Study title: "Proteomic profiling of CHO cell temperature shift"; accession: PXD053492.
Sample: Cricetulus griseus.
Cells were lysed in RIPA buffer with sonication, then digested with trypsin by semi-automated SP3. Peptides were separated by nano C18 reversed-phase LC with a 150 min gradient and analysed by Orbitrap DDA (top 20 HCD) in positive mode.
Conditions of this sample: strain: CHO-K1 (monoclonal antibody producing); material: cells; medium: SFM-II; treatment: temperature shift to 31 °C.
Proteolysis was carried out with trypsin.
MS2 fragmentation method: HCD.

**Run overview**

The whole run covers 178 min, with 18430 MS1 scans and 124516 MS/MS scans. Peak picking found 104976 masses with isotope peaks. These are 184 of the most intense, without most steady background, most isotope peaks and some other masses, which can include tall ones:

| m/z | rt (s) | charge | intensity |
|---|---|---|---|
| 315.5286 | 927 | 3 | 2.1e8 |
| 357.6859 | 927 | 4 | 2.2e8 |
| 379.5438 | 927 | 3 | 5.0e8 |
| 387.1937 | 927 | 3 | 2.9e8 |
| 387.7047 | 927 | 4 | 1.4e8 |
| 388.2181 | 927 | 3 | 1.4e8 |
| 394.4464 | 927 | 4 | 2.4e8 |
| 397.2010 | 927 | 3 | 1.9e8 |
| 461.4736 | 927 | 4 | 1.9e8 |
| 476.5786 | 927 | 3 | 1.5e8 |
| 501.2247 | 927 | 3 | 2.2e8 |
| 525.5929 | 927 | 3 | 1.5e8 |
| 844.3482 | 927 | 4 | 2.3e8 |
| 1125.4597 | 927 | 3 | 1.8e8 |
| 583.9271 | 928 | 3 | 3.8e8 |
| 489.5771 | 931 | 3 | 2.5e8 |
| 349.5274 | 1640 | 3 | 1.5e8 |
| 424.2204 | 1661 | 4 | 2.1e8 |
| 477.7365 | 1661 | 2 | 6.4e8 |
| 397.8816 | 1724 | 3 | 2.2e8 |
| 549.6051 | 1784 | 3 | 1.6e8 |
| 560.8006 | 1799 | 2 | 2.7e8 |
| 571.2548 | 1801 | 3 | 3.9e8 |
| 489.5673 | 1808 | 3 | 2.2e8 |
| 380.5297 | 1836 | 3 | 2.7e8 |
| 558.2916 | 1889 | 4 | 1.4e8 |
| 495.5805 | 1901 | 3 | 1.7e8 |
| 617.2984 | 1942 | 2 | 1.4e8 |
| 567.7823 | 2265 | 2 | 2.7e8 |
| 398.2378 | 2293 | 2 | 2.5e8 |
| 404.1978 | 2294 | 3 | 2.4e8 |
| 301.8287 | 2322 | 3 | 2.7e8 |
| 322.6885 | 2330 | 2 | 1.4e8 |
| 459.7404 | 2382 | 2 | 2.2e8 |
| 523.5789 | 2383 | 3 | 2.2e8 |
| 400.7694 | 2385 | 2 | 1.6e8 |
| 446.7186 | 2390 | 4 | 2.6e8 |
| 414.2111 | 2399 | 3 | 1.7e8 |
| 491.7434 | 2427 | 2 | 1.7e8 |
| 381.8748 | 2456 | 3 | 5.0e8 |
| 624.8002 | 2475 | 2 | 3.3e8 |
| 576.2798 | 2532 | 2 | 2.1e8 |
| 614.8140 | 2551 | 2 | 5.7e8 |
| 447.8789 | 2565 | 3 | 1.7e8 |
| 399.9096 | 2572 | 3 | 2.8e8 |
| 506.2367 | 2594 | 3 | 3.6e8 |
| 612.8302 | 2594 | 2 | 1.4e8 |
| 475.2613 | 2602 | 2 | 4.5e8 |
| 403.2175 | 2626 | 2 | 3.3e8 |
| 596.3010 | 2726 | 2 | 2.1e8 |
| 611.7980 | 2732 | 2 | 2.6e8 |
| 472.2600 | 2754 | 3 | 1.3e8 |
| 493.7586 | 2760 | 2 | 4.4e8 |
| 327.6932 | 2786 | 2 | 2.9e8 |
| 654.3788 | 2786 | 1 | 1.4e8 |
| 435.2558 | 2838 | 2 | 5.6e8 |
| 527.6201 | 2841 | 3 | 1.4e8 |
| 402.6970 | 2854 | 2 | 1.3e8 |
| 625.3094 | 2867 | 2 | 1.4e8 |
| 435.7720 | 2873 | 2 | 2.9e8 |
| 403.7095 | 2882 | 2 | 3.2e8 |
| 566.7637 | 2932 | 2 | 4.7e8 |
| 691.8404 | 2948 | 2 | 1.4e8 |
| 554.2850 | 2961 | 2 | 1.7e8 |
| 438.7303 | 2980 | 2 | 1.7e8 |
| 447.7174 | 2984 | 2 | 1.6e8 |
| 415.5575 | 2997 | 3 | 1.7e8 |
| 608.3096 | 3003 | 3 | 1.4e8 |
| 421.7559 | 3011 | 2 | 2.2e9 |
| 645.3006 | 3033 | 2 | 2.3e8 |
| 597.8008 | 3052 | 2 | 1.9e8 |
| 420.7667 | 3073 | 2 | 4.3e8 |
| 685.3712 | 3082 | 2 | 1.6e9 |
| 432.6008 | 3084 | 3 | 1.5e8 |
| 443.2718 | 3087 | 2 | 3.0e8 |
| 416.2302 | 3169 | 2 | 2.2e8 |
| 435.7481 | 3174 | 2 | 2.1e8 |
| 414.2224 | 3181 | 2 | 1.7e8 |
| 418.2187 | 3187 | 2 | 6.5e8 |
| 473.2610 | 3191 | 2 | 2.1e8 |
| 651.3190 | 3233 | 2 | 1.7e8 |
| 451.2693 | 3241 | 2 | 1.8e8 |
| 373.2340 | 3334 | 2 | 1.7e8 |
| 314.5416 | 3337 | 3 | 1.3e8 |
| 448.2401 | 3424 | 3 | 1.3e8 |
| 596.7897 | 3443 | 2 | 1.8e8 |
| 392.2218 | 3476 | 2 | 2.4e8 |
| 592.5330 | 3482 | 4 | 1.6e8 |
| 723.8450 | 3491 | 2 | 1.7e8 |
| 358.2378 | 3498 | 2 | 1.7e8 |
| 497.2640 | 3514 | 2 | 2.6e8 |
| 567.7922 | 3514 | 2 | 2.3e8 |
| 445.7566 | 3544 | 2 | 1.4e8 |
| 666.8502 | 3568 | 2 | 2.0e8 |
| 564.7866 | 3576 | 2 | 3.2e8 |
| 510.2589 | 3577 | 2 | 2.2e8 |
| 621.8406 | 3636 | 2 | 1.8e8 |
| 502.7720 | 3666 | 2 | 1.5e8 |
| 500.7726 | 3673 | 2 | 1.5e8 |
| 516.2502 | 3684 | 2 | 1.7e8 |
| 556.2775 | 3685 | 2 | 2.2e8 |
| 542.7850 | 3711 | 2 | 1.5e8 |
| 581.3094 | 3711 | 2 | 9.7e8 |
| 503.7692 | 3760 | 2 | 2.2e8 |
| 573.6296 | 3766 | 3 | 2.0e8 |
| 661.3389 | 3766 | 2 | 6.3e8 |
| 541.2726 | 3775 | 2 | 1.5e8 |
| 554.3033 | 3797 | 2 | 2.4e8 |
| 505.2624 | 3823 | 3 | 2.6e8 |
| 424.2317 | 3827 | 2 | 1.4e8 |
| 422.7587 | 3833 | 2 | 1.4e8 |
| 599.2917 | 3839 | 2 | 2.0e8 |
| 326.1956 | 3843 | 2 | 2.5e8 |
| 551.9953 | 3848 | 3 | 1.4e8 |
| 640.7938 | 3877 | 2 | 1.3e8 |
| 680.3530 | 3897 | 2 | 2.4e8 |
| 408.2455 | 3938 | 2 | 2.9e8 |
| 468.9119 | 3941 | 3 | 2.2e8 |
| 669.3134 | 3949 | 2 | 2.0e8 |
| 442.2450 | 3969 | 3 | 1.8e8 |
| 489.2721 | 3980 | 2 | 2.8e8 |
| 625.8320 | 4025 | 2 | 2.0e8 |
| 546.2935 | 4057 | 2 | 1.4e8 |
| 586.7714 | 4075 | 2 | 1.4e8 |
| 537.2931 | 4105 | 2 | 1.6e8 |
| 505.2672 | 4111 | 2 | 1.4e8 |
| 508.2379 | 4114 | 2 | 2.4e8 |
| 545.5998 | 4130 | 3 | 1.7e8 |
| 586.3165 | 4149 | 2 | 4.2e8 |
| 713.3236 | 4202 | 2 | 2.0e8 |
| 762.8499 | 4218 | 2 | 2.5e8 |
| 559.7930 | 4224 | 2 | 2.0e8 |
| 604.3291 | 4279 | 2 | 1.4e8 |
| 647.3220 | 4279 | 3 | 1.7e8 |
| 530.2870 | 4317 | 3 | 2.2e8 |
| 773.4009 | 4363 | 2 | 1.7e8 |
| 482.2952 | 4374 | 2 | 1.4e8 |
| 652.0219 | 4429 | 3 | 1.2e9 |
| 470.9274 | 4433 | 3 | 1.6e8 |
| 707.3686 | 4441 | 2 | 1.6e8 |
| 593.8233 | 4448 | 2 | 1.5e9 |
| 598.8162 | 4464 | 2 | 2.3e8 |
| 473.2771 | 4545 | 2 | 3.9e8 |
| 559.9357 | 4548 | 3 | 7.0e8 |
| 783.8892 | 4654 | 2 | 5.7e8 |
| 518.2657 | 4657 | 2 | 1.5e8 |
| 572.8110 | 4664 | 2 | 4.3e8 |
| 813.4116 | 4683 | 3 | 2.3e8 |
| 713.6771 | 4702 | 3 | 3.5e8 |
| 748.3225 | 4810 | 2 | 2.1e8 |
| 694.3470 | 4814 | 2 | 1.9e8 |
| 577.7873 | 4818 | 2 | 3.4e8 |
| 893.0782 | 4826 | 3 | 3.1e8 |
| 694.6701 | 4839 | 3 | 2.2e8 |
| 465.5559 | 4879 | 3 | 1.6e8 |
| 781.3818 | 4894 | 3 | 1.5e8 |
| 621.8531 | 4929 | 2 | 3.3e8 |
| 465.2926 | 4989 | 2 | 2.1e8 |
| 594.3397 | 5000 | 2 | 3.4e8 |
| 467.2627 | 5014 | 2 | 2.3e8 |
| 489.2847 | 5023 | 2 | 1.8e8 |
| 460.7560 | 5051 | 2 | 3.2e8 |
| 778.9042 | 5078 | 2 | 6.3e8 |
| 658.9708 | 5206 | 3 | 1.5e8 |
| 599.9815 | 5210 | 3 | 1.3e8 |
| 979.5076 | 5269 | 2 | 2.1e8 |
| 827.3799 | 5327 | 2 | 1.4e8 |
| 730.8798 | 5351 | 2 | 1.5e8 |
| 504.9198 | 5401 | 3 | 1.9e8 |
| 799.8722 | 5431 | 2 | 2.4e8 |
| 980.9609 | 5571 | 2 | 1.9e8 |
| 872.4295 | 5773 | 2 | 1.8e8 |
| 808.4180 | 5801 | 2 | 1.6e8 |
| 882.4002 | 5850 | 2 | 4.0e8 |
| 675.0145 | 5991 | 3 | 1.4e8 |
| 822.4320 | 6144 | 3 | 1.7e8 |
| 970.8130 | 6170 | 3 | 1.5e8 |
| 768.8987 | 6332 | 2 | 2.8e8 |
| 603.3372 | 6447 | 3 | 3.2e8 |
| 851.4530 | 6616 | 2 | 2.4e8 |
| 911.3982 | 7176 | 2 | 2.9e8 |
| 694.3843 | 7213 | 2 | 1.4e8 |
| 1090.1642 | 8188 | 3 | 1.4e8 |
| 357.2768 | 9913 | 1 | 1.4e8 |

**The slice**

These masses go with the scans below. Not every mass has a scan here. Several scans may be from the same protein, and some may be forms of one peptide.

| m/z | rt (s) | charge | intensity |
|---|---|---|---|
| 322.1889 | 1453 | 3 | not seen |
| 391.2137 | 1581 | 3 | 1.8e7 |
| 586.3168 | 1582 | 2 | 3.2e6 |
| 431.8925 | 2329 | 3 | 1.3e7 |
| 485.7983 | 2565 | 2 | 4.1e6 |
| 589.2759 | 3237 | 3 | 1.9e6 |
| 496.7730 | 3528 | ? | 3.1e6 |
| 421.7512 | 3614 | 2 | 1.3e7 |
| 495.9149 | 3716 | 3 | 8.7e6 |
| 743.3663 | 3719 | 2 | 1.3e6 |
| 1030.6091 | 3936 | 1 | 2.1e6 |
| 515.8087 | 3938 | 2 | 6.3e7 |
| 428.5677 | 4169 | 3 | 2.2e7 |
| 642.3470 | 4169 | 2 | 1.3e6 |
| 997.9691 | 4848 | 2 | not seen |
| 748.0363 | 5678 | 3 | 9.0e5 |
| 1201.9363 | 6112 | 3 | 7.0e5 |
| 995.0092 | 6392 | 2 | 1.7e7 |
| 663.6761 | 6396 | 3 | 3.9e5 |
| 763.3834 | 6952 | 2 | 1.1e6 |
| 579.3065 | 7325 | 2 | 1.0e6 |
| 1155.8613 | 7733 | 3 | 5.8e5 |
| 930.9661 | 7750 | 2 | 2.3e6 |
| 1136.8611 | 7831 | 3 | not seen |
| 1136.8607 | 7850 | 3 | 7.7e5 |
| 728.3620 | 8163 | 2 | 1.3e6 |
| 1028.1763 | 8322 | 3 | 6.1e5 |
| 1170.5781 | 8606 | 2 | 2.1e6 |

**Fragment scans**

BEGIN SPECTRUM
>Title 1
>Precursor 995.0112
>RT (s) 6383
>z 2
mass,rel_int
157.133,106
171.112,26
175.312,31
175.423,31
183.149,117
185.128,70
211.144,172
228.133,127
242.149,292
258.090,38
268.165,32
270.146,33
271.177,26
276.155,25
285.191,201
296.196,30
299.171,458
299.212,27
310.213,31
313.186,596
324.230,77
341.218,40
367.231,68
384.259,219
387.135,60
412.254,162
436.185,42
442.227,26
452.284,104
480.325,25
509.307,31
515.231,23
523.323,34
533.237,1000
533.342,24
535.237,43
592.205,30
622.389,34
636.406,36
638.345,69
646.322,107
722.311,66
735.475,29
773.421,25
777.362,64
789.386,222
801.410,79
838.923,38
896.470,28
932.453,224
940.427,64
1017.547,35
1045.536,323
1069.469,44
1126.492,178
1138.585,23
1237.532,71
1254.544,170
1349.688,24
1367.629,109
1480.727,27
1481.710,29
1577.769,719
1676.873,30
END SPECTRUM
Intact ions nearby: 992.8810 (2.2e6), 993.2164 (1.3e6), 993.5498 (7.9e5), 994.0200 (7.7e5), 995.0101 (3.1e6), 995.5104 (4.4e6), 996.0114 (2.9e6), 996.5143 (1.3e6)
Annotation: 157.133 -> a2 | 171.112 -> int. IG | 183.149 -> int. PL-CO | 185.128 -> b2 | 211.144 -> int. PL | 228.133 -> int. GAV | 242.149 -> b3 | 258.090 -> int. PC[Carbamidomethyl] | 268.165 -> int. AVP | 276.155 -> y2 | 285.191 -> a4 | 299.171 -> int. IQG | 310.213 -> int. VPL | 313.186 -> b4 | 324.230 -> int. PLI | 341.218 -> int. IGAV | 384.259 -> a5 | 387.135 -> int. PC[Carbamidomethyl]E | 412.254 -> b5 | 436.185 -> y3 | 452.284 -> int. PLIQ | 509.307 -> b6 | 515.231 -> y4-H2O | 533.237 -> y4 | 622.389 -> b7 | 638.345 -> int. PLIQGE | 646.322 -> y5 | 735.475 -> b8 | 777.362 -> y6 | 789.386 -> y13++ | 838.923 -> y14++ | 940.427 -> y7 | 1069.469 -> y8 | 1126.492 -> y9 | 1254.544 -> y10 | 1367.629 -> y11 | 1480.727 -> y12 | 1577.769 -> y13
Possible peptides: {"AIGAVPLIQGEYMIPC[Carbamidomethyl]EK": 0.99}
Protein: Cathepsin D (Ctsd, G3I4W7)

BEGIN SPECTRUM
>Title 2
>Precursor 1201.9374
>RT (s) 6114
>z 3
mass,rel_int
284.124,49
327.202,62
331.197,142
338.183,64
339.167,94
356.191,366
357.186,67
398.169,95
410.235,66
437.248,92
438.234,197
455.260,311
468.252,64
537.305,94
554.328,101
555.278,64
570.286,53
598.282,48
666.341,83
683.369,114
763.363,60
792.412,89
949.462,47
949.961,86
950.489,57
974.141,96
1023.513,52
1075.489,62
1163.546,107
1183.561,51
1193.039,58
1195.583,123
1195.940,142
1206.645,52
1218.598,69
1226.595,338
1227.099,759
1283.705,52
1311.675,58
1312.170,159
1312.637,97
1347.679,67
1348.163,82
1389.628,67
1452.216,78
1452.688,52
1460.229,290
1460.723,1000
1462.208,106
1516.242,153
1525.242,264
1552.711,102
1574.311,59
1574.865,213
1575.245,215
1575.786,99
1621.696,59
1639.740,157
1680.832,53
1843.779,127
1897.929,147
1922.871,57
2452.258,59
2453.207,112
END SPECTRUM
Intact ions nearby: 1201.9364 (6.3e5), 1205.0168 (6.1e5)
Annotation: 327.202 -> int. NLV | 331.197 -> y3 | 338.183 -> b3-H2O | 339.167 -> b3-NH3 | 356.191 -> b3 | 437.248 -> b4-H2O | 438.234 -> b4-NH3 | 455.260 -> b4 | 537.305 -> b5-NH3 | 554.328 -> b5 | 555.278 -> int. PGAVTE | 666.341 -> b6-NH3 | 683.369 -> b6 | 949.462 -> y18++ | 949.961 -> y18++ M+1 | 1195.583 -> p-NH3+++ | 1218.598 -> b24-H2O++ | 1226.595 -> y24++ | 1227.099 -> y24++ M+1 | 1460.229 -> y29++ | 1460.723 -> y29++ M+1 | 1516.242 -> y30-NH3++ | 1897.929 -> y18
Possible peptides: {"QNLVVEPEAGLPGAVTEPELSEHGFQAEAATVSPK selected as M+2": 0.55, "QNLVVEPEAGLPGAVTEPELSEHGFQ[Deamidated]AEAATVSPK selected as M+1": 0.05}
A deamidated peptide is hard to tell from a heavier isotope of the unmodified one.
Protein: DNA-directed RNA polymerase I subunit RPA34 (A0A8C2N2E4), if the peptide is right

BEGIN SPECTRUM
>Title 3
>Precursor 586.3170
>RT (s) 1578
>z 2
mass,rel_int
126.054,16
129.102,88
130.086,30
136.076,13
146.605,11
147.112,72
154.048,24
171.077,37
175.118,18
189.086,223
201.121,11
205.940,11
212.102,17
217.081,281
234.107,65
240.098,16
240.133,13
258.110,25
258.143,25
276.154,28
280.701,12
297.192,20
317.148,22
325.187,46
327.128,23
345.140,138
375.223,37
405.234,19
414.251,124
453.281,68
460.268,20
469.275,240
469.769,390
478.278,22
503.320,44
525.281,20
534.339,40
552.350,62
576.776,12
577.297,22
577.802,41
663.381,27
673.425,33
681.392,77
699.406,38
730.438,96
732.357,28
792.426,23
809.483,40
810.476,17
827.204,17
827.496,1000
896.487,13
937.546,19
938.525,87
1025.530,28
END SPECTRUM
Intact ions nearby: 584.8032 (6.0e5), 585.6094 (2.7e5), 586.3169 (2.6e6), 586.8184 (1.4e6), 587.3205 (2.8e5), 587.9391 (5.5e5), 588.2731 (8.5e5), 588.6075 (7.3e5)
Annotation: 129.102 -> y1-H2O | 130.086 -> y1-NH3 | 147.112 -> y1 | 189.086 -> a2 | 212.102 -> int. PGG | 217.081 -> b2 | 240.098 -> int. EQ-H2O | 258.110 -> int. EQ | 258.143 -> y2-H2O | 276.154 -> y2 | 317.148 -> a3 | 325.187 -> int. PGGL | 327.128 -> b3-H2O | 345.140 -> b3 | 375.223 -> y3 | 414.251 -> y8++ | 453.281 -> int. PGGLK | 469.275 -> y9-H2O++ | 469.769 -> y9-NH3++ | 478.278 -> y9++ | 503.320 -> y4 | 552.350 -> int. PGGLKV | 577.802 -> p-NH3++ | 673.425 -> y6 | 730.438 -> y7 | 809.483 -> y8-H2O | 810.476 -> y8-NH3 | 827.496 -> y8 | 896.487 -> b9 | 937.546 -> y9-H2O | 938.525 -> y9-NH3 | 1025.530 -> b10
Possible peptides: {"SEQPGGLKVEK": 0.99}
Protein: Cathepsin D (Ctsd, G3I4W7)

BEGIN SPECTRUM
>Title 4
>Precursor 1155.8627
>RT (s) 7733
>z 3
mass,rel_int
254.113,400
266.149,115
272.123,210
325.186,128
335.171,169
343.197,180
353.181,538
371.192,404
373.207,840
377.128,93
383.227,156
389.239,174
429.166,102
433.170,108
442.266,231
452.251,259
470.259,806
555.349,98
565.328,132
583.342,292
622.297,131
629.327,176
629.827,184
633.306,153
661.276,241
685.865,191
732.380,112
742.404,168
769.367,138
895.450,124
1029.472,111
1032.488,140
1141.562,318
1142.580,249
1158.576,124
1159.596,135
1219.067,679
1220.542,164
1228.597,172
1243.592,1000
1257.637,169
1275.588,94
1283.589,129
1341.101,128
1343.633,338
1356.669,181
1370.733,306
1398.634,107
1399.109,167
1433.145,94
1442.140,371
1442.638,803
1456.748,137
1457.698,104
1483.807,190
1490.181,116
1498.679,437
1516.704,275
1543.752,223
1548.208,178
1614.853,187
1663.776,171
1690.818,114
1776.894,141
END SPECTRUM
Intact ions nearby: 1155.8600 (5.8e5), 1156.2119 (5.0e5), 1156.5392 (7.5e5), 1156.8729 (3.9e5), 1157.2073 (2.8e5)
Annotation: 254.113 -> b3-H2O | 272.123 -> b3 | 325.186 -> int. IPN | 343.197 -> a4 | 353.181 -> b4-H2O | 371.192 -> b4 | 383.227 -> int. PSVV | 389.239 -> y3 | 433.170 -> int. PGYD | 442.266 -> a5 | 452.251 -> b5-H2O | 470.259 -> b5 | 555.349 -> a6 | 565.328 -> b6-H2O | 583.342 -> b6 | 622.297 -> y10++ | 633.306 -> y5 | 661.276 -> int. PGYDLD | 732.380 -> y6 | 1029.472 -> b10 | 1032.488 -> y8 | 1219.067 -> y20++ | 1243.592 -> y10 | 1283.589 -> y21++ | 1341.101 -> y22++ | 1356.669 -> y11 | 1442.140 -> y24++ | 1442.638 -> y24++ M+1 | 1498.679 -> y25++ | 1516.704 -> y12 | 1548.208 -> y26++ | 1663.776 -> y13
Possible peptides: {"SPSVVISDDEPGYDLDLFC[Carbamidomethyl]IPNHYVEDLEK": 0.99}
Protein: Hypoxanthine-guanine phosphoribosyltransferase (HPRT1, P00494)

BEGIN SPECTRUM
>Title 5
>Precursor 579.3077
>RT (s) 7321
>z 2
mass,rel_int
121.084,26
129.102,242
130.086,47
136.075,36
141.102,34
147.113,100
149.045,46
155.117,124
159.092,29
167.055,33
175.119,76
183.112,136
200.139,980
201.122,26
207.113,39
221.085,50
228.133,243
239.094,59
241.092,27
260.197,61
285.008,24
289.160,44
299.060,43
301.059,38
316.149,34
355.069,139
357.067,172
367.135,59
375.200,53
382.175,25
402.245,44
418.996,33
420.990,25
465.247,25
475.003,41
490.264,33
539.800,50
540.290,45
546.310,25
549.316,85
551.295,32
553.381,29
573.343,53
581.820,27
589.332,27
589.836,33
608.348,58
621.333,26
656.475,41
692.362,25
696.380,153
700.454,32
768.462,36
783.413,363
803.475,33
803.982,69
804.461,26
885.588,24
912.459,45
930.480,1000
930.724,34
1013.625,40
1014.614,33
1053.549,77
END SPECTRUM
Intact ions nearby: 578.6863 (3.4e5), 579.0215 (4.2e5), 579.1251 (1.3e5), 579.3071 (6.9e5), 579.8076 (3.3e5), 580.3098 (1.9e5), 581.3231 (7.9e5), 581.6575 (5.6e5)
Annotation: 175.119 -> y1 | 200.139 -> a2 | 228.133 -> b2 | 289.160 -> y2 | 375.200 -> b3 | 382.175 -> int. FSF | 402.245 -> y3 | 549.316 -> y4 | 696.380 -> y5 | 783.413 -> y6 | 930.480 -> y7
Possible peptides: {"NIFSFFLNR": 0.99}
Protein: Cathepsin D (Ctsd, G3I4W7)

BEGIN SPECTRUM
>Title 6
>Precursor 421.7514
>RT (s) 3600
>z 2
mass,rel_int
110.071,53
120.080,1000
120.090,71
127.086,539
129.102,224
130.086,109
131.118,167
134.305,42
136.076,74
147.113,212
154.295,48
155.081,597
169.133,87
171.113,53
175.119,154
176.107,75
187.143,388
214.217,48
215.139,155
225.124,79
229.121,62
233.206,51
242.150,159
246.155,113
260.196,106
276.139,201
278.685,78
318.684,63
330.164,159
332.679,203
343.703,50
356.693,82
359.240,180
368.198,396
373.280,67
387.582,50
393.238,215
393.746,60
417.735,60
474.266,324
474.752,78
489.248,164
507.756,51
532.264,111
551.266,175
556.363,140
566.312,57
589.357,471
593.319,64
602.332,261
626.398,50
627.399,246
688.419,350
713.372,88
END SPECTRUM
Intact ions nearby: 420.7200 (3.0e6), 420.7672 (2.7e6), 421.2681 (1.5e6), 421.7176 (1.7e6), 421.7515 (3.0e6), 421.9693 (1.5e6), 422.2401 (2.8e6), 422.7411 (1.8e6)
Annotation: 127.086 -> a2 | 129.102 -> y1-H2O | 130.086 -> y1-NH3 | 147.113 -> y1 | 155.081 -> b2 | 260.196 -> y2 | 330.164 -> int. SEL | 373.280 -> y3 | 393.238 -> y7++ | 589.357 -> y5 | 688.419 -> y6
Possible peptides: {"GPVSELLK": 0.99}
Protein: Cathepsin D (Ctsd, G3I4W7)

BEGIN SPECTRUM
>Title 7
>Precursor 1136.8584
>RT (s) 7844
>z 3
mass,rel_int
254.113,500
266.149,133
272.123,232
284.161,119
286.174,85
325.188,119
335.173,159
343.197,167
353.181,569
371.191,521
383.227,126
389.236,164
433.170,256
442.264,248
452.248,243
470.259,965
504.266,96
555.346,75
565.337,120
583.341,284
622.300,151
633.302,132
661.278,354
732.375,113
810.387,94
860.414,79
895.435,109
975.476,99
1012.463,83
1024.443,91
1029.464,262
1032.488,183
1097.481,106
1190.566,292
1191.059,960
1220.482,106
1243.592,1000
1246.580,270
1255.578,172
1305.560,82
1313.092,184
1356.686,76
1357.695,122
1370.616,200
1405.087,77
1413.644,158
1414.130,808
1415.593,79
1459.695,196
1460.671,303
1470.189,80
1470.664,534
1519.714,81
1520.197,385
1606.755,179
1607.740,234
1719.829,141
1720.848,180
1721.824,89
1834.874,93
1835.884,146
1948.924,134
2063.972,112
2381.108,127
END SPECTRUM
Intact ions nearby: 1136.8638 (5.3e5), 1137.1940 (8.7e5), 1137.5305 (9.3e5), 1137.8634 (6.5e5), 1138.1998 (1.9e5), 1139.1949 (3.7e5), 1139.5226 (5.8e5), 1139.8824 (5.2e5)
Compared with scan 4, this peptide measures about 57.01 Da lighter. The peaks in common include that scan's b10, y3, y5, y6, y8, y10, y10++ and y11. Moved by the same mass, divided by the ion's charge: scan 4's y12 to 1459.695, y13 to 1606.755, y20++ to 1190.566, y24++ to 1413.644, y25++ to 1470.189.
Annotation: 254.113 -> b3-H2O | 266.149 -> int. PSV-H2O | 272.123 -> b3 | 284.161 -> int. PSV | 286.174 -> int. SVV | 325.188 -> int. IPN | 343.197 -> a4 | 353.181 -> b4-H2O | 371.191 -> b4 | 383.227 -> int. PSVV | 389.236 -> y3 | 433.170 -> int. PGYD | 442.264 -> a5 | 452.248 -> b5-H2O | 470.259 -> b5 | 504.266 -> y4 | 555.346 -> a6 | 565.337 -> b6-H2O | 583.341 -> b6 | 622.300 -> y10++ | 633.302 -> y5 | 661.278 -> int. PGYDLD | 732.375 -> y6 | 860.414 -> y14++ | 895.435 -> y7 | 1029.464 -> b10 | 1032.488 -> y8 | 1190.566 -> y20++ | 1243.592 -> y10 | 1246.580 -> y21-NH3++ | 1356.686 -> y11 | 1357.695 -> y11 M+1 | 1405.087 -> y24-NH3++ | 1413.644 -> y24++ | 1459.695 -> y12 | 1470.189 -> y25++ | 1519.714 -> y26++ | 1606.755 -> y13 | 1719.829 -> y14 | 1834.874 -> y15 | 1835.884 -> y15 M+1
Possible peptides: {"SPSVVISDDEPGYDLDLFCIPNHYVEDLEK": 0.99}
Protein: Hypoxanthine-guanine phosphoribosyltransferase (HPRT1, P00494)

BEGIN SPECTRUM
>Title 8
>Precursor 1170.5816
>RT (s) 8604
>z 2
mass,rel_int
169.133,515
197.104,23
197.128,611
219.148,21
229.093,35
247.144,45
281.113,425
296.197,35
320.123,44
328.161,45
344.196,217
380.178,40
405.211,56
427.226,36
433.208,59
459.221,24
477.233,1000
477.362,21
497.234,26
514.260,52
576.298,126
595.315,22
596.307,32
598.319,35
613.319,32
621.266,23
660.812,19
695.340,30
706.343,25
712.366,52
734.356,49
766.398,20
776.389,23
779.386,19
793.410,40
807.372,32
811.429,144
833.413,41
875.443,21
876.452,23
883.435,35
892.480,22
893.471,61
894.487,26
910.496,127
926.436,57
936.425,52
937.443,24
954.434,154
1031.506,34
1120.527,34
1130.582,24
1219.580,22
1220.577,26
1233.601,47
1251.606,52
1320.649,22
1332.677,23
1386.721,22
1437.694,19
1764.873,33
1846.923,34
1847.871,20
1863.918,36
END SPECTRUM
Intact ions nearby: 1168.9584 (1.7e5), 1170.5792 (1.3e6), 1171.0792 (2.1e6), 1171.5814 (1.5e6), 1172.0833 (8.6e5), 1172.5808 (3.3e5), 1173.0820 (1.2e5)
Annotation: 169.133 -> int. VP-CO | 197.128 -> int. VP | 219.148 -> int. VF-CO | 229.093 -> int. NN | 247.144 -> int. VF | 281.113 -> y2 | 296.197 -> int. VVP | 320.123 -> b3 | 328.161 -> int. VNN | 344.196 -> int. PVF | 380.178 -> y3 | 405.211 -> a4 | 427.226 -> int. VNNV | 433.208 -> b4 | 459.221 -> y4-H2O | 477.233 -> y4 | 576.298 -> y5 | 598.319 -> int. PSISVN | 734.356 -> b7 | 926.436 -> a9 | 936.425 -> b9-H2O | 954.434 -> b9 | 1120.527 -> b11-H2O | 1233.601 -> b12-H2O | 1251.606 -> b12 | 1386.721 -> y13 | 1437.694 -> b14 | 1764.873 -> b17 | 1846.923 -> b18-NH3 | 1863.918 -> b18
Possible peptides: {"FDGILGMGYPSISVNNVVPVFD": 0.90}
Protein: Cathepsin D (Ctsd, G3I4W7)

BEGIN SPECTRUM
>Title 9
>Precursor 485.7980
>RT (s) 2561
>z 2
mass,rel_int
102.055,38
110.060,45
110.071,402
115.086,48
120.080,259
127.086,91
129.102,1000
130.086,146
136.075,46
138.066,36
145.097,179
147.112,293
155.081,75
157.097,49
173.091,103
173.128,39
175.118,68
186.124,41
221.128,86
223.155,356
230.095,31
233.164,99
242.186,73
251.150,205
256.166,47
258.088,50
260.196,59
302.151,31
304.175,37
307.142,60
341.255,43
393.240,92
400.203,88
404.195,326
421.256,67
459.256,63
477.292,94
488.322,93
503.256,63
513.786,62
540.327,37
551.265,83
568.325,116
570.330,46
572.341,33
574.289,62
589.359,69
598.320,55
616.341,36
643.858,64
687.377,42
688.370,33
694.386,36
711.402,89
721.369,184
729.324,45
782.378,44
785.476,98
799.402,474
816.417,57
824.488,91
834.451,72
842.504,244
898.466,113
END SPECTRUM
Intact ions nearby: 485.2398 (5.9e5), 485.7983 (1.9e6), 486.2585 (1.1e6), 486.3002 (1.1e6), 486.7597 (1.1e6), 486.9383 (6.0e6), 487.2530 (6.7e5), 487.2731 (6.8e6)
Relative to scan 6, this peptide measures about 128.09 Da heavier. Shared peaks include scan 6's y1, y2, y5 and y7++.
Annotation: 102.055 -> imm(E) | 129.102 -> y1-H2O | 130.086 -> y1-NH3 | 147.112 -> y1 | 186.124 -> b2 | 242.186 -> y2-H2O | 260.196 -> y2 | 393.240 -> y7++ | 589.359 -> y5 | 598.320 -> b6 | 711.402 -> b7 | 785.476 -> y7 | 824.488 -> b8 | 842.504 -> y8
Possible peptides: {"KGPVSELLK": 0.99}
Protein: Cathepsin D (Ctsd, G3I4W7)

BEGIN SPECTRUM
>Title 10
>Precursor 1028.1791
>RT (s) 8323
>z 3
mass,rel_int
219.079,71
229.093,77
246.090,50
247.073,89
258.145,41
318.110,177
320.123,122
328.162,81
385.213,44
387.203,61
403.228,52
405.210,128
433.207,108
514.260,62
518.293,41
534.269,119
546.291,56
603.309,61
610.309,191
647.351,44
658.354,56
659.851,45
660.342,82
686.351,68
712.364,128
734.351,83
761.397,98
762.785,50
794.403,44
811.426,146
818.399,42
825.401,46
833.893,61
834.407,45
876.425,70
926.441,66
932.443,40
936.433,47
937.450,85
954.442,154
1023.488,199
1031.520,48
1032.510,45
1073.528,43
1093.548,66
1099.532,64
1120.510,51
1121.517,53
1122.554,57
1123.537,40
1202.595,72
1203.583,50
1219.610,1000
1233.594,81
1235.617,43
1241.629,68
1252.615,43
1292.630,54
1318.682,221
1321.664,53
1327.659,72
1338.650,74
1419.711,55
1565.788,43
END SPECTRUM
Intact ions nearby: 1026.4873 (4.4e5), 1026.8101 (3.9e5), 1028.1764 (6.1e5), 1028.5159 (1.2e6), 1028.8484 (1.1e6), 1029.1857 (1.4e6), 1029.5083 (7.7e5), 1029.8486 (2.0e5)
Compared with scan 8, this peptide measures about 742.37 Da heavier. Recurring here: that scan's b3, b4, b7 and b9. Moved by the same mass: that scan's y2 to 1023.488 (y8 here), y3 to 1122.554 (y9 here), y4 to 1219.610 (y10 here), y5 to 1318.682 (y11 here).
Annotation: 229.093 -> int. NN | 246.090 -> int. GMG | 258.145 -> y2-NH3 | 320.123 -> b3 | 328.162 -> int. VNN | 403.228 -> y3 | 405.210 -> a4 | 433.207 -> b4 | 518.293 -> a5 | 534.269 -> y4 | 546.291 -> b5 | 603.309 -> b6 | 610.309 -> y10++ | 647.351 -> y5 | 659.851 -> y11++ | 686.351 -> int. PVFDNL | 734.351 -> b7 | 761.397 -> y6 | 876.425 -> y7 | 926.441 -> a9 | 936.433 -> b9-H2O | 954.442 -> b9 | 1023.488 -> y8 | 1120.510 -> b11-H2O | 1121.517 -> b11-H2O M+1 | 1122.554 -> y9 | 1202.595 -> y10-NH3 | 1219.610 -> y10 | 1233.594 -> b12-H2O | 1318.682 -> y11 | 1338.650 -> b13 | 1419.711 -> b14-H2O
Possible peptides: {"FDGILGMGYPSISVNNVVPVFDNLMQQK": 0.99}
Protein: Cathepsin D (Ctsd, G3I4W7)

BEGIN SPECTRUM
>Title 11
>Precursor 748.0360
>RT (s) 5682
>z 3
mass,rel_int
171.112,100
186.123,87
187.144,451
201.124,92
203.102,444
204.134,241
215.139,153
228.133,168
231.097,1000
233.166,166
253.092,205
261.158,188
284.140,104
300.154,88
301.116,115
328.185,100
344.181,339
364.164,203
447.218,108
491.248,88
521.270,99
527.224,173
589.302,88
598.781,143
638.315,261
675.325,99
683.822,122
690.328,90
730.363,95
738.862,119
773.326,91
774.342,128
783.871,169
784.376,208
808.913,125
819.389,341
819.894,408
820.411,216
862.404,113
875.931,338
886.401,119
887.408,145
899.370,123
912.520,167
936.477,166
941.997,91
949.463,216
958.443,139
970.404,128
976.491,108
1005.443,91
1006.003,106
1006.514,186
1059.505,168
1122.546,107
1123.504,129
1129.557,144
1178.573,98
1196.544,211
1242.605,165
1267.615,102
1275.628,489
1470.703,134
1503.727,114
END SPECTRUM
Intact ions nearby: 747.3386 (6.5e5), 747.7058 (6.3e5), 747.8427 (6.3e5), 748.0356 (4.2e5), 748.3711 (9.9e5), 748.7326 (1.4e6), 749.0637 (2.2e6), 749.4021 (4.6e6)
Annotation: -
Possible peptides: no reliable match

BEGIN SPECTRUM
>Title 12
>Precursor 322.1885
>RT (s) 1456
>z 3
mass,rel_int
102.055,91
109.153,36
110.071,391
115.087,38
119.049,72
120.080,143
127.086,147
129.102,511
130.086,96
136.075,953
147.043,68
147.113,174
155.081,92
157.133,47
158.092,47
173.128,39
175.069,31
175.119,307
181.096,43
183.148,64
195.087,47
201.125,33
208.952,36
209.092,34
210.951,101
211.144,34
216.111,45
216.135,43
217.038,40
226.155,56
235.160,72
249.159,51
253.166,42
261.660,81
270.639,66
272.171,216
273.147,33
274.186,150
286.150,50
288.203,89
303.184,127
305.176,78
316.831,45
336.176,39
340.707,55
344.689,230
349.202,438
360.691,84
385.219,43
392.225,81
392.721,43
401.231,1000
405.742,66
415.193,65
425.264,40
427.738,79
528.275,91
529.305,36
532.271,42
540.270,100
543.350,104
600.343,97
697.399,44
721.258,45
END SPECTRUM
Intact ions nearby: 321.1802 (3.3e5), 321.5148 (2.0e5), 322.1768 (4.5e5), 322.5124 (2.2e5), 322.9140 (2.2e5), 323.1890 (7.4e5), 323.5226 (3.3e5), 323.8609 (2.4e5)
Annotation: 102.055 -> imm(E) | 127.086 -> a2 | 155.081 -> b2 | 158.092 -> y1-NH3 | 175.119 -> y1 | 272.171 -> y2 | 303.184 -> y8+++ | 349.202 -> y6++ | 405.742 -> y7++ | 529.305 -> y4 | 600.343 -> y5 | 697.399 -> y6
Possible peptides: {"GPLPAEKPR": 0.99}
Protein: GTP cyclohydrolase 1 (Gch1, G3H7B8)

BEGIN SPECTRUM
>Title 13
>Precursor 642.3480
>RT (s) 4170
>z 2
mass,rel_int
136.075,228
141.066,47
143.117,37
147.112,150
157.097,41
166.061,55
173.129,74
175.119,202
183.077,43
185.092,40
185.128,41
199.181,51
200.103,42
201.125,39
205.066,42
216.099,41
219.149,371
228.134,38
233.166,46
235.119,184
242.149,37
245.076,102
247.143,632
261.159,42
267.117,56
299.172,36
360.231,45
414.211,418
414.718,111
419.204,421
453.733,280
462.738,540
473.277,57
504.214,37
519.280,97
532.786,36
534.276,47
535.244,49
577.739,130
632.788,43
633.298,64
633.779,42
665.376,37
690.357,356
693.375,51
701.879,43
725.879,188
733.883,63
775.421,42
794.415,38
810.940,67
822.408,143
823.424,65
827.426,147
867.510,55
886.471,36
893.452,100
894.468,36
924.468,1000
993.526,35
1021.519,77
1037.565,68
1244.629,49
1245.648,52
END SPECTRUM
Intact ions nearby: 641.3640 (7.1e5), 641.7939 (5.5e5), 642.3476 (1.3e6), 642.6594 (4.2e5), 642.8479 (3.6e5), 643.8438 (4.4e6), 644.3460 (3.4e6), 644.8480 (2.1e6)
Annotation: 157.097 -> int. GV | 175.119 -> y1 | 219.149 -> a2 | 233.166 -> int. FI-CO | 235.119 -> int. PH | 247.143 -> b2 | 261.159 -> int. FI | 360.231 -> b3 | 414.211 -> y7++ | 453.733 -> y8-H2O++ | 462.738 -> y8++ | 519.280 -> y9++ | 534.276 -> y4 | 690.357 -> y6 | 827.426 -> y7 | 924.468 -> y8 | 1037.565 -> y9
Possible peptides: {"VFIPHGVIMDR": 0.99}
Protein: Hypoxanthine-guanine phosphoribosyltransferase (HPRT1, P00494)

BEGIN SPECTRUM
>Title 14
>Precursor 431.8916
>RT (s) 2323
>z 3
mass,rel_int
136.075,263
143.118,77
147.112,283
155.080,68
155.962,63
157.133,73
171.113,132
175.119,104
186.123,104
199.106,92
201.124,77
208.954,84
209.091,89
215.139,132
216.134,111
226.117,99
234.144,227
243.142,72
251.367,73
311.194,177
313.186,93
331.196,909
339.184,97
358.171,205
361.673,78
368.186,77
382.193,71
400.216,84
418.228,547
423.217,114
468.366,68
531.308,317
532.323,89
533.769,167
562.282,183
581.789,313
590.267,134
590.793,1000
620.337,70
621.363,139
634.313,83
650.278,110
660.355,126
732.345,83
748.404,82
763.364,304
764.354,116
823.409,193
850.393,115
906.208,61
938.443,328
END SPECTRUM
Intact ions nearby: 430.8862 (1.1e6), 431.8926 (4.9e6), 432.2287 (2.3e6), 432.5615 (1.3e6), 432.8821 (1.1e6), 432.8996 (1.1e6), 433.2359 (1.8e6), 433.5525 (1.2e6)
Annotation: 136.075 -> imm(Y) | 143.118 -> a2 | 147.112 -> y1 | 171.113 -> b2 | 186.123 -> int. GK | 201.124 -> int. LS | 216.134 -> y2-H2O | 234.144 -> y2 | 243.142 -> int. GGK | 313.186 -> y3-H2O | 331.196 -> y3 | 358.171 -> int. GGKD | 400.216 -> y4-H2O | 418.228 -> y4 | 531.308 -> y5 | 533.769 -> y9++ | 562.282 -> y10++ | 581.789 -> y11-H2O++ | 590.793 -> y11++ | 634.313 -> b6 | 660.355 -> y6 | 763.364 -> b7 | 823.409 -> y7 | 938.443 -> y8
Possible peptides: {"LGGKDYELSPSK": 0.99}
Protein: Cathepsin D (Ctsd, G3I4W7)

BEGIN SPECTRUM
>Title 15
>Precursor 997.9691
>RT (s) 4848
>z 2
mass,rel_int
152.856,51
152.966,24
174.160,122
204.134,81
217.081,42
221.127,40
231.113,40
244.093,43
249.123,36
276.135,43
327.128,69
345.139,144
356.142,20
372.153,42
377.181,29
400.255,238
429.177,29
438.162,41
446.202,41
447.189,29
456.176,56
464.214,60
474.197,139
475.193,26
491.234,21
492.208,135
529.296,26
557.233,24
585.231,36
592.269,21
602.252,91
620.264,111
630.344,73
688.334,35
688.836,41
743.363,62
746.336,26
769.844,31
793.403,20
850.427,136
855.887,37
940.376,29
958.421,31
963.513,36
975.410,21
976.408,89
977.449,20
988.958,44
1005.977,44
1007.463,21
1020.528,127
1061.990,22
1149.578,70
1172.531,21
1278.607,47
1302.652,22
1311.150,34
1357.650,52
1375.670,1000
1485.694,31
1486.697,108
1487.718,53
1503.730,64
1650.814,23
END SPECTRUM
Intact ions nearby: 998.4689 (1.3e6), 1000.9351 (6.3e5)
Annotation: 204.134 -> y2 | 217.081 -> int. DT | 221.127 -> int. TF-CO | 231.113 -> int. TF-H2O | 244.093 -> b3 | 249.123 -> int. TF | 276.135 -> int. FQ | 327.128 -> b4-H2O | 345.139 -> b4 | 356.142 -> int. PEE | 377.181 -> int. TFQ | 400.255 -> y4 | 464.214 -> a5 | 474.197 -> b5-H2O | 492.208 -> b5 | 529.296 -> y5 | 592.269 -> a6 | 602.252 -> b6-H2O | 620.264 -> b6 | 630.344 -> y6 | 688.334 -> y13++ | 688.836 -> y13++ M+1 | 743.363 -> y14-H2O++ | 793.403 -> y7 | 850.427 -> y8 | 963.513 -> y9 | 975.410 -> b9 | 988.958 -> p-H2O++ | 1020.528 -> y10 | 1149.578 -> y11 | 1278.607 -> y12 | 1357.650 -> y13-H2O | 1375.670 -> y13 | 1486.697 -> y14-NH3 | 1503.730 -> y14 | 1650.814 -> y15
Possible peptides: {"GADTFQPEEGLGYTEPVGK": 0.99}
Protein: DNA-directed RNA polymerase I subunit RPA34 (A0A8C2N2E4)

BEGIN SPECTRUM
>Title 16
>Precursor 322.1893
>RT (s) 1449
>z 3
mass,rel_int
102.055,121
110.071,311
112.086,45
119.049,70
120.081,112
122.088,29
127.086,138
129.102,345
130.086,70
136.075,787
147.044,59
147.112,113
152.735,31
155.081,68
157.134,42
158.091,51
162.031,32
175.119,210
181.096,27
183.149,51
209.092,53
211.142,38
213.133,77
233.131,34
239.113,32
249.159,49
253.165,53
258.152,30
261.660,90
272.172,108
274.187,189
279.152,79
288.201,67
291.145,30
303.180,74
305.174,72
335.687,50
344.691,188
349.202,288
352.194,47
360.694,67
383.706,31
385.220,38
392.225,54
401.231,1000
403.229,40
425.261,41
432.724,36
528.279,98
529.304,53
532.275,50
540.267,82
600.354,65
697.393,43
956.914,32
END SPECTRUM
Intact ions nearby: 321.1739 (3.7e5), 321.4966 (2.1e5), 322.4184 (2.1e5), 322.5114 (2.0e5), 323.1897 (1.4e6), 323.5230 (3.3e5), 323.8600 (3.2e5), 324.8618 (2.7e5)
The same precursor as scan 12 and at about the same time. The peaks in common include that scan's b2, y1, y2, y4, y5, y6, y6++ and y8+++.
Annotation: 102.055 -> imm(E) | 112.086 -> imm(R-NH3) | 127.086 -> a2 | 155.081 -> b2 | 158.091 -> y1-NH3 | 175.119 -> y1 | 272.172 -> y2 | 303.180 -> y8+++ | 349.202 -> y6++ | 529.304 -> y4 | 600.354 -> y5 | 697.393 -> y6
Possible peptides: {"GPLPAEKPR": 0.99}
Protein: GTP cyclohydrolase 1 (Gch1, G3H7B8)

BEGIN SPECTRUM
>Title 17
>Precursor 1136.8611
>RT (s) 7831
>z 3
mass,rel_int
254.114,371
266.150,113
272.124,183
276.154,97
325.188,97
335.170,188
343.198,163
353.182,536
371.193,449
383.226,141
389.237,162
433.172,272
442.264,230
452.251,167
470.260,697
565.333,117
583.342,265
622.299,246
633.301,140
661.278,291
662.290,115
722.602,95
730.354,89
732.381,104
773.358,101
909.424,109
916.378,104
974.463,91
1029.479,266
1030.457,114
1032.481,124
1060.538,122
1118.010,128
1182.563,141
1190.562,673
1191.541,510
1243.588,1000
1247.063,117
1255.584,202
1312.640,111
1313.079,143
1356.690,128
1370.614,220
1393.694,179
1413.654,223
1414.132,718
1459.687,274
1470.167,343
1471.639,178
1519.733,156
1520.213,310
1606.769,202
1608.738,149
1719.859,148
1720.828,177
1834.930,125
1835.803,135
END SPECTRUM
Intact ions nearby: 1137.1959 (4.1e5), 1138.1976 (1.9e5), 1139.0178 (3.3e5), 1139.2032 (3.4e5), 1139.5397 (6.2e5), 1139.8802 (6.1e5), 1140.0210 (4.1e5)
Same precursor as scan 7 and at about the same time. Recurring here: that scan's y11, y12, y13, y14, y20++, y24++, y25++ and y26++.
Annotation: 254.114 -> b3-H2O | 272.124 -> b3 | 276.154 -> y2 | 325.188 -> int. IPN | 343.198 -> a4 | 353.182 -> b4-H2O | 371.193 -> b4 | 383.226 -> int. PSVV | 389.237 -> y3 | 433.172 -> int. PGYD | 442.264 -> a5 | 452.251 -> b5-H2O | 470.260 -> b5 | 565.333 -> b6-H2O | 583.342 -> b6 | 622.299 -> y10++ | 633.301 -> y5 | 661.278 -> int. PGYDLD | 730.354 -> y12++ | 732.381 -> y6 | 909.424 -> y15-NH3++ | 974.463 -> y16++ | 1029.479 -> b10 | 1032.481 -> y8 | 1190.562 -> y20++ | 1243.588 -> y10 | 1356.690 -> y11 | 1413.654 -> y24++ | 1459.687 -> y12 | 1470.167 -> y25++ | 1519.733 -> y26++ | 1606.769 -> y13 | 1719.859 -> y14
Possible peptides: {"SPSVVISDDEPGYDLDLFCIPNHYVEDLEK": 0.99}
Protein: Hypoxanthine-guanine phosphoribosyltransferase (HPRT1, P00494)

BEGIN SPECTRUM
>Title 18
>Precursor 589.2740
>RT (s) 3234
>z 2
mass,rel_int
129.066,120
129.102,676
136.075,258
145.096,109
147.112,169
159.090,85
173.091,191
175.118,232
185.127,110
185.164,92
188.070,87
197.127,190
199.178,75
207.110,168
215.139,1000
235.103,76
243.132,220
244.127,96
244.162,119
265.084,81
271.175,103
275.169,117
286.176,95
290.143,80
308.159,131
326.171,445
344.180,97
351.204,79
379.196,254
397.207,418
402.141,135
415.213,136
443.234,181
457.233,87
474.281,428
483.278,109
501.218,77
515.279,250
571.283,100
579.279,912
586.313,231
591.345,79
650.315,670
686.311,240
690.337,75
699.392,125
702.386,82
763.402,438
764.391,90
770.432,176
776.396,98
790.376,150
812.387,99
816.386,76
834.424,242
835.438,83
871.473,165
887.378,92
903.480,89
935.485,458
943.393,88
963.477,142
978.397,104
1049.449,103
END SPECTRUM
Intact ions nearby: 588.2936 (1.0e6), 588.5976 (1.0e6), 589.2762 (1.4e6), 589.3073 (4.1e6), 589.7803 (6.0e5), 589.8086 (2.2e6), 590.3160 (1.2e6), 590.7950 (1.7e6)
Annotation: 136.075 -> imm(Y) | 159.090 -> imm(W) | 265.084 -> y2 | 402.141 -> y3 | 457.233 -> b7++ | 501.218 -> y4 | 776.396 -> b6 | 978.397 -> y7 | 1049.449 -> y8
Possible peptides: {"KAYWQVHMD": 0.65}
Protein: Cathepsin D (Ctsd, G3I4W7), if the peptide is right

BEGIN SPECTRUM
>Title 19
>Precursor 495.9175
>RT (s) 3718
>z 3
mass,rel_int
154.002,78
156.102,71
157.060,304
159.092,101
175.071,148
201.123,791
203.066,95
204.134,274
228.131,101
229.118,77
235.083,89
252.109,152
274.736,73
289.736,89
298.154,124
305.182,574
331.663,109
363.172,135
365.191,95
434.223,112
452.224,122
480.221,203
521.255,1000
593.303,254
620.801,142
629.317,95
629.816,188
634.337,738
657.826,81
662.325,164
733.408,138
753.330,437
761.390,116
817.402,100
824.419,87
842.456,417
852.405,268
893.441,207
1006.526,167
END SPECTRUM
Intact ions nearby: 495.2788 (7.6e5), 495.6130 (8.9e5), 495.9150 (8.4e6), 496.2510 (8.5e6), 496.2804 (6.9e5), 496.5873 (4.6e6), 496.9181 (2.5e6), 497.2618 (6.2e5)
Annotation: 201.123 -> a2 | 204.134 -> y2 | 229.118 -> b2 | 252.109 -> int. NH | 305.182 -> y3 | 365.191 -> int. LNH | 434.223 -> y4 | 452.224 -> a4 | 480.221 -> b4 | 521.255 -> y5 | 593.303 -> b5 | 620.801 -> y11-NH3++ | 629.317 -> y11++ | 634.337 -> y6 | 733.408 -> y7 | 753.330 -> b6 | 852.405 -> b7 | 893.441 -> y8 | 1006.526 -> y9
Possible peptides: {"DLNHIC[Carbamidomethyl]VISETGK": 0.99}
Protein: Hypoxanthine-guanine phosphoribosyltransferase (HPRT1, P00494)

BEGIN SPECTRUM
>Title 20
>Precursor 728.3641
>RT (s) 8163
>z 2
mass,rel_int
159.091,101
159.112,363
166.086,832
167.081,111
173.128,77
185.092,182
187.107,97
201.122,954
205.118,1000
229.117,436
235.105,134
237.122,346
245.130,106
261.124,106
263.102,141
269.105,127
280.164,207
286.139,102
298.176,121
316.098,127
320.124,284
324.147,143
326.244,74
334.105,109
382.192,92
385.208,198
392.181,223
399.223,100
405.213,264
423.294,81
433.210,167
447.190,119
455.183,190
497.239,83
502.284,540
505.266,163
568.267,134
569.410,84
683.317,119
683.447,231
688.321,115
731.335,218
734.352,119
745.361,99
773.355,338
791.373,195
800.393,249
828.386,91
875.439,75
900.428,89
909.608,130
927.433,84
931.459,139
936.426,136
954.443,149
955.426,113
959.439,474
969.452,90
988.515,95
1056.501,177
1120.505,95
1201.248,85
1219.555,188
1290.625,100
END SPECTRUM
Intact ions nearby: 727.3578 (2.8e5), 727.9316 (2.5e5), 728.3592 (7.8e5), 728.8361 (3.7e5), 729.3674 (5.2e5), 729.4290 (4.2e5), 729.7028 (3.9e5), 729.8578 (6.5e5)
Relative to scan 8, the neutral mass is about 884.43 Da lighter. Recurring here: that scan's b3, b4, b7 and b9. Moved by the same mass: that scan's y13 to 502.284 (y5 here).
Annotation: 187.107 -> y2-H2O | 205.118 -> y2 | 235.105 -> a2 | 263.102 -> b2 | 280.164 -> int. PSI-H2O | 286.139 -> int. DGI | 298.176 -> int. PSI | 320.124 -> b3 | 385.208 -> int. PSIS | 399.223 -> int. DGIL | 405.213 -> a4 | 433.210 -> b4 | 502.284 -> y5 | 734.352 -> b7 | 791.373 -> b8 | 936.426 -> b9-H2O | 954.443 -> b9 | 1120.505 -> b11-H2O | 1290.625 -> y13-H2O
Possible peptides: {"FDGILGMGYPSISV": 0.99}
Protein: Cathepsin D (Ctsd, G3I4W7)

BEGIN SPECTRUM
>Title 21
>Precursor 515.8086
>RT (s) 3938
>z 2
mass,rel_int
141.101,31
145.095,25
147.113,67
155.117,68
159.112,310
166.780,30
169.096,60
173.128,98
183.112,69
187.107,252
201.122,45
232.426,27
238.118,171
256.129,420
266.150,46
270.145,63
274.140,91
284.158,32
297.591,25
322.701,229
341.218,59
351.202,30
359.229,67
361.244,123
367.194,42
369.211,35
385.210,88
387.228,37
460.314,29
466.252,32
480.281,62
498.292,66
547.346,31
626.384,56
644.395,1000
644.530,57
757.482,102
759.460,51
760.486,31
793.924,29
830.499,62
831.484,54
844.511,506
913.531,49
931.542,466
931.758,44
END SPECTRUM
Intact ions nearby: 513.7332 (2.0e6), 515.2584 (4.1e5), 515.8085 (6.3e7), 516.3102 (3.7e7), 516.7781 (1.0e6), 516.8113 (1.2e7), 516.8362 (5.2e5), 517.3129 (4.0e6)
Annotation: 147.113 -> y1 | 159.112 -> a2 | 169.096 -> b2-H2O | 173.128 -> int. SL-CO | 183.112 -> int. SL-H2O | 187.107 -> b2 | 201.122 -> int. SL | 256.129 -> b3-H2O | 274.140 -> b3 | 322.701 -> y6++ | 359.229 -> a4 | 361.244 -> y3 | 369.211 -> b4-H2O | 385.210 -> int. SSLP | 387.228 -> b4 | 460.314 -> y4 | 498.292 -> int. PSVTL | 547.346 -> y5 | 626.384 -> y6-H2O | 644.395 -> y6 | 757.482 -> y7 | 844.511 -> y8 | 913.531 -> y9-H2O | 931.542 -> y9
Possible peptides: {"VSSLPSVTLK": 0.99}
Protein: Cathepsin D (Ctsd, G3I4W7)

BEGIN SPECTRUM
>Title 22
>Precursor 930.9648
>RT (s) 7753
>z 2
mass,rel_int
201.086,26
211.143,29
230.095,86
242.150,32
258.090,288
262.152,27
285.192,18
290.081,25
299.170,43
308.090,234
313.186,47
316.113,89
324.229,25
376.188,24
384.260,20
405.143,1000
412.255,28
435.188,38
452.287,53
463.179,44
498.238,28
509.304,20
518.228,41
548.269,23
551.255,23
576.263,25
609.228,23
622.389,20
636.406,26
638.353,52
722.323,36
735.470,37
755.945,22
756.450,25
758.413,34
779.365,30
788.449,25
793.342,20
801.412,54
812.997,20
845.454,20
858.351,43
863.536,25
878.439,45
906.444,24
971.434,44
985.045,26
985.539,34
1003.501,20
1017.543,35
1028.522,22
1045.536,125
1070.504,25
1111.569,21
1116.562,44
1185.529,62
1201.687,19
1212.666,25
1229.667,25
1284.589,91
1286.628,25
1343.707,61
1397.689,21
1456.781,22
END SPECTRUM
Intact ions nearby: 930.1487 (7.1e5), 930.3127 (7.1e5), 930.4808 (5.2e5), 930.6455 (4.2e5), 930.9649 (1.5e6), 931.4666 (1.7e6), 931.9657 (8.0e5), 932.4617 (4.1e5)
Relative to scan 1, the neutral mass is about 128.09 Da lighter. Shared peaks include scan 1's b3, b4, b5, b6, b7 and b8. Shifted by that mass: scan 1's y3 to 308.090 (y2 here), y4 to 405.143 (y3 here), y5 to 518.228 (y4 here).
Annotation: 211.143 -> int. PL | 230.095 -> int. PC[Carbamidomethyl]-CO | 242.150 -> b3 | 258.090 -> int. PC[Carbamidomethyl] | 285.192 -> a4 | 290.081 -> y2-H2O | 299.170 -> int. IQG | 308.090 -> y2 | 313.186 -> b4 | 324.229 -> int. PLI | 384.260 -> a5 | 405.143 -> y3 | 412.255 -> b5 | 452.287 -> int. PLIQ | 509.304 -> b6 | 518.228 -> y4 | 622.389 -> b7 | 638.353 -> int. PLIQGE | 735.470 -> b8 | 863.536 -> b9 | 1212.666 -> b12 | 1343.707 -> b13 | 1456.781 -> b14
Possible peptides: {"AIGAVPLIQGEYMIPC[Carbamidomethyl]E": 0.99}
Protein: Cathepsin D (Ctsd, G3I4W7)

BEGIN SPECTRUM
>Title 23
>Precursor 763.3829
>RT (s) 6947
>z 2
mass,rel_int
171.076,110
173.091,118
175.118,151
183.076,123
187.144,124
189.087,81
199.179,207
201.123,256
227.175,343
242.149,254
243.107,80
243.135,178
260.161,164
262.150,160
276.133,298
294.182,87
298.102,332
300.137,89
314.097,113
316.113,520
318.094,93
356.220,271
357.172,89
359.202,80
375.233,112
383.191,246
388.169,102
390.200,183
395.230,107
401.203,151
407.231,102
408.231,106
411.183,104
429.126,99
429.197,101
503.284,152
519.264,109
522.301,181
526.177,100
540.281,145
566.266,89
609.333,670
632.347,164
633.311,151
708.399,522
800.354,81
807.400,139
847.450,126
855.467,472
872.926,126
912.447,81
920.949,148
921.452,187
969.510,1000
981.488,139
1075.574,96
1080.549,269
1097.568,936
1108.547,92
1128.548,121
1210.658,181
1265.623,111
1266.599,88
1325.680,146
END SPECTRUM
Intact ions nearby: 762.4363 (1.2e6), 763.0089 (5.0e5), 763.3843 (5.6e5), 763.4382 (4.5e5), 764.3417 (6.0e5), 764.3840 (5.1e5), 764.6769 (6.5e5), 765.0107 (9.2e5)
Annotation: 173.091 -> a2 | 175.118 -> y1 | 183.076 -> b2-H2O | 201.123 -> int. IS | 242.149 -> int. IQ | 243.107 -> int. QN | 262.150 -> y2 | 298.102 -> b3-H2O | 316.113 -> b3 | 375.233 -> y3 | 401.203 -> a4 | 411.183 -> b4-H2O | 429.197 -> b4 | 522.301 -> y4 | 540.281 -> y9-H2O++ | 609.333 -> y5 | 708.399 -> y6 | 800.354 -> b7-H2O | 855.467 -> y7 | 969.510 -> y8 | 1080.549 -> y9-NH3 | 1097.568 -> y9 | 1210.658 -> y10 | 1325.680 -> y11
Possible peptides: {"EADIQNFVSFISR": 0.99}
Protein: Enoyl-CoA delta isomerase 1, mitochondrial (Eci1, A0A9J7JXD7)

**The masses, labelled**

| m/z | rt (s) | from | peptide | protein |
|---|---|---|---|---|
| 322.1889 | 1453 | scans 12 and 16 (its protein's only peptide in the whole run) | GPLPAEKPR | Gch1 (rests on one peptide) |
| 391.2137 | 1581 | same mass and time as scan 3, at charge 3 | SEQPGGLKVEK | Ctsd |
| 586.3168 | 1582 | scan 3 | SEQPGGLKVEK | Ctsd |
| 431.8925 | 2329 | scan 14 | LGGKDYELSPSK | Ctsd |
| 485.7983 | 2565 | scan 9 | KGPVSELLK | Ctsd |
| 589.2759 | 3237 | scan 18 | KAYWQVHMD (uncertain) | Ctsd, if the peptide is right |
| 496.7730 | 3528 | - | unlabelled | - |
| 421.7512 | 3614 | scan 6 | GPVSELLK | Ctsd |
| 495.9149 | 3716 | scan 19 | DLNHIC[Carbamidomethyl]VISETGK | HPRT1 |
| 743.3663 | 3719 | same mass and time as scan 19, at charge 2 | DLNHIC[Carbamidomethyl]VISETGK | HPRT1 |
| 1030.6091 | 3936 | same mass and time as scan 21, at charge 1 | VSSLPSVTLK | Ctsd |
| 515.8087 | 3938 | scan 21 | VSSLPSVTLK | Ctsd |
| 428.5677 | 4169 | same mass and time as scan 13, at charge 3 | VFIPHGVIMDR | HPRT1 |
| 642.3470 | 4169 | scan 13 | VFIPHGVIMDR | HPRT1 |
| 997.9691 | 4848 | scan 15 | GADTFQPEEGLGYTEPVGK | DNA-directed RNA polymerase I subunit RPA34 (A0A8C2N2E4) |
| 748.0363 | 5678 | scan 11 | unlabelled | - |
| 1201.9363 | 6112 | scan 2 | QNLVVEPEAGLPGAVTEPELSEHGFQAEAATVSPK selected as M+2 (uncertain) | DNA-directed RNA polymerase I subunit RPA34 (A0A8C2N2E4), if the peptide is right |
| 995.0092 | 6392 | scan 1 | AIGAVPLIQGEYMIPC[Carbamidomethyl]EK | Ctsd |
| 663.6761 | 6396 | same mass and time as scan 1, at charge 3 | AIGAVPLIQGEYMIPC[Carbamidomethyl]EK | Ctsd |
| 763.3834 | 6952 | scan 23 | EADIQNFVSFISR | Eci1 |
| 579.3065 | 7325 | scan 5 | NIFSFFLNR | Ctsd |
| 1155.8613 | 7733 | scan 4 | SPSVVISDDEPGYDLDLFC[Carbamidomethyl]IPNHYVEDLEK | HPRT1 |
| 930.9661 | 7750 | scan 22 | AIGAVPLIQGEYMIPC[Carbamidomethyl]E | Ctsd |
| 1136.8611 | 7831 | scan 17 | SPSVVISDDEPGYDLDLFCIPNHYVEDLEK | HPRT1 |
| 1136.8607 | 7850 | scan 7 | SPSVVISDDEPGYDLDLFCIPNHYVEDLEK | HPRT1 |
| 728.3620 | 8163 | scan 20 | FDGILGMGYPSISV | Ctsd |
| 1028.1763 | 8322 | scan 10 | FDGILGMGYPSISVNNVVPVFDNLMQQK | Ctsd |
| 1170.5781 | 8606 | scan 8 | FDGILGMGYPSISVNNVVPVFD | Ctsd |

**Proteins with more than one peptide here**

- Scans 1, 3, 5, 6, 8, 9, 10, 14, 20, 21 and 22: 11 peptides of Cathepsin D (Ctsd, G3I4W7). These scans cover residues 64-72, 162-172, 191-218, 223-231 and 310-349 of its 408 residues. Scan 18 may belong here too.
- Scans 4, 7, 13, 17 and 19: 3 peptides of Hypoxanthine-guanine phosphoribosyltransferase (HPRT1, P00494). These scans cover residues 5-45 and 201-213 of its 218 residues.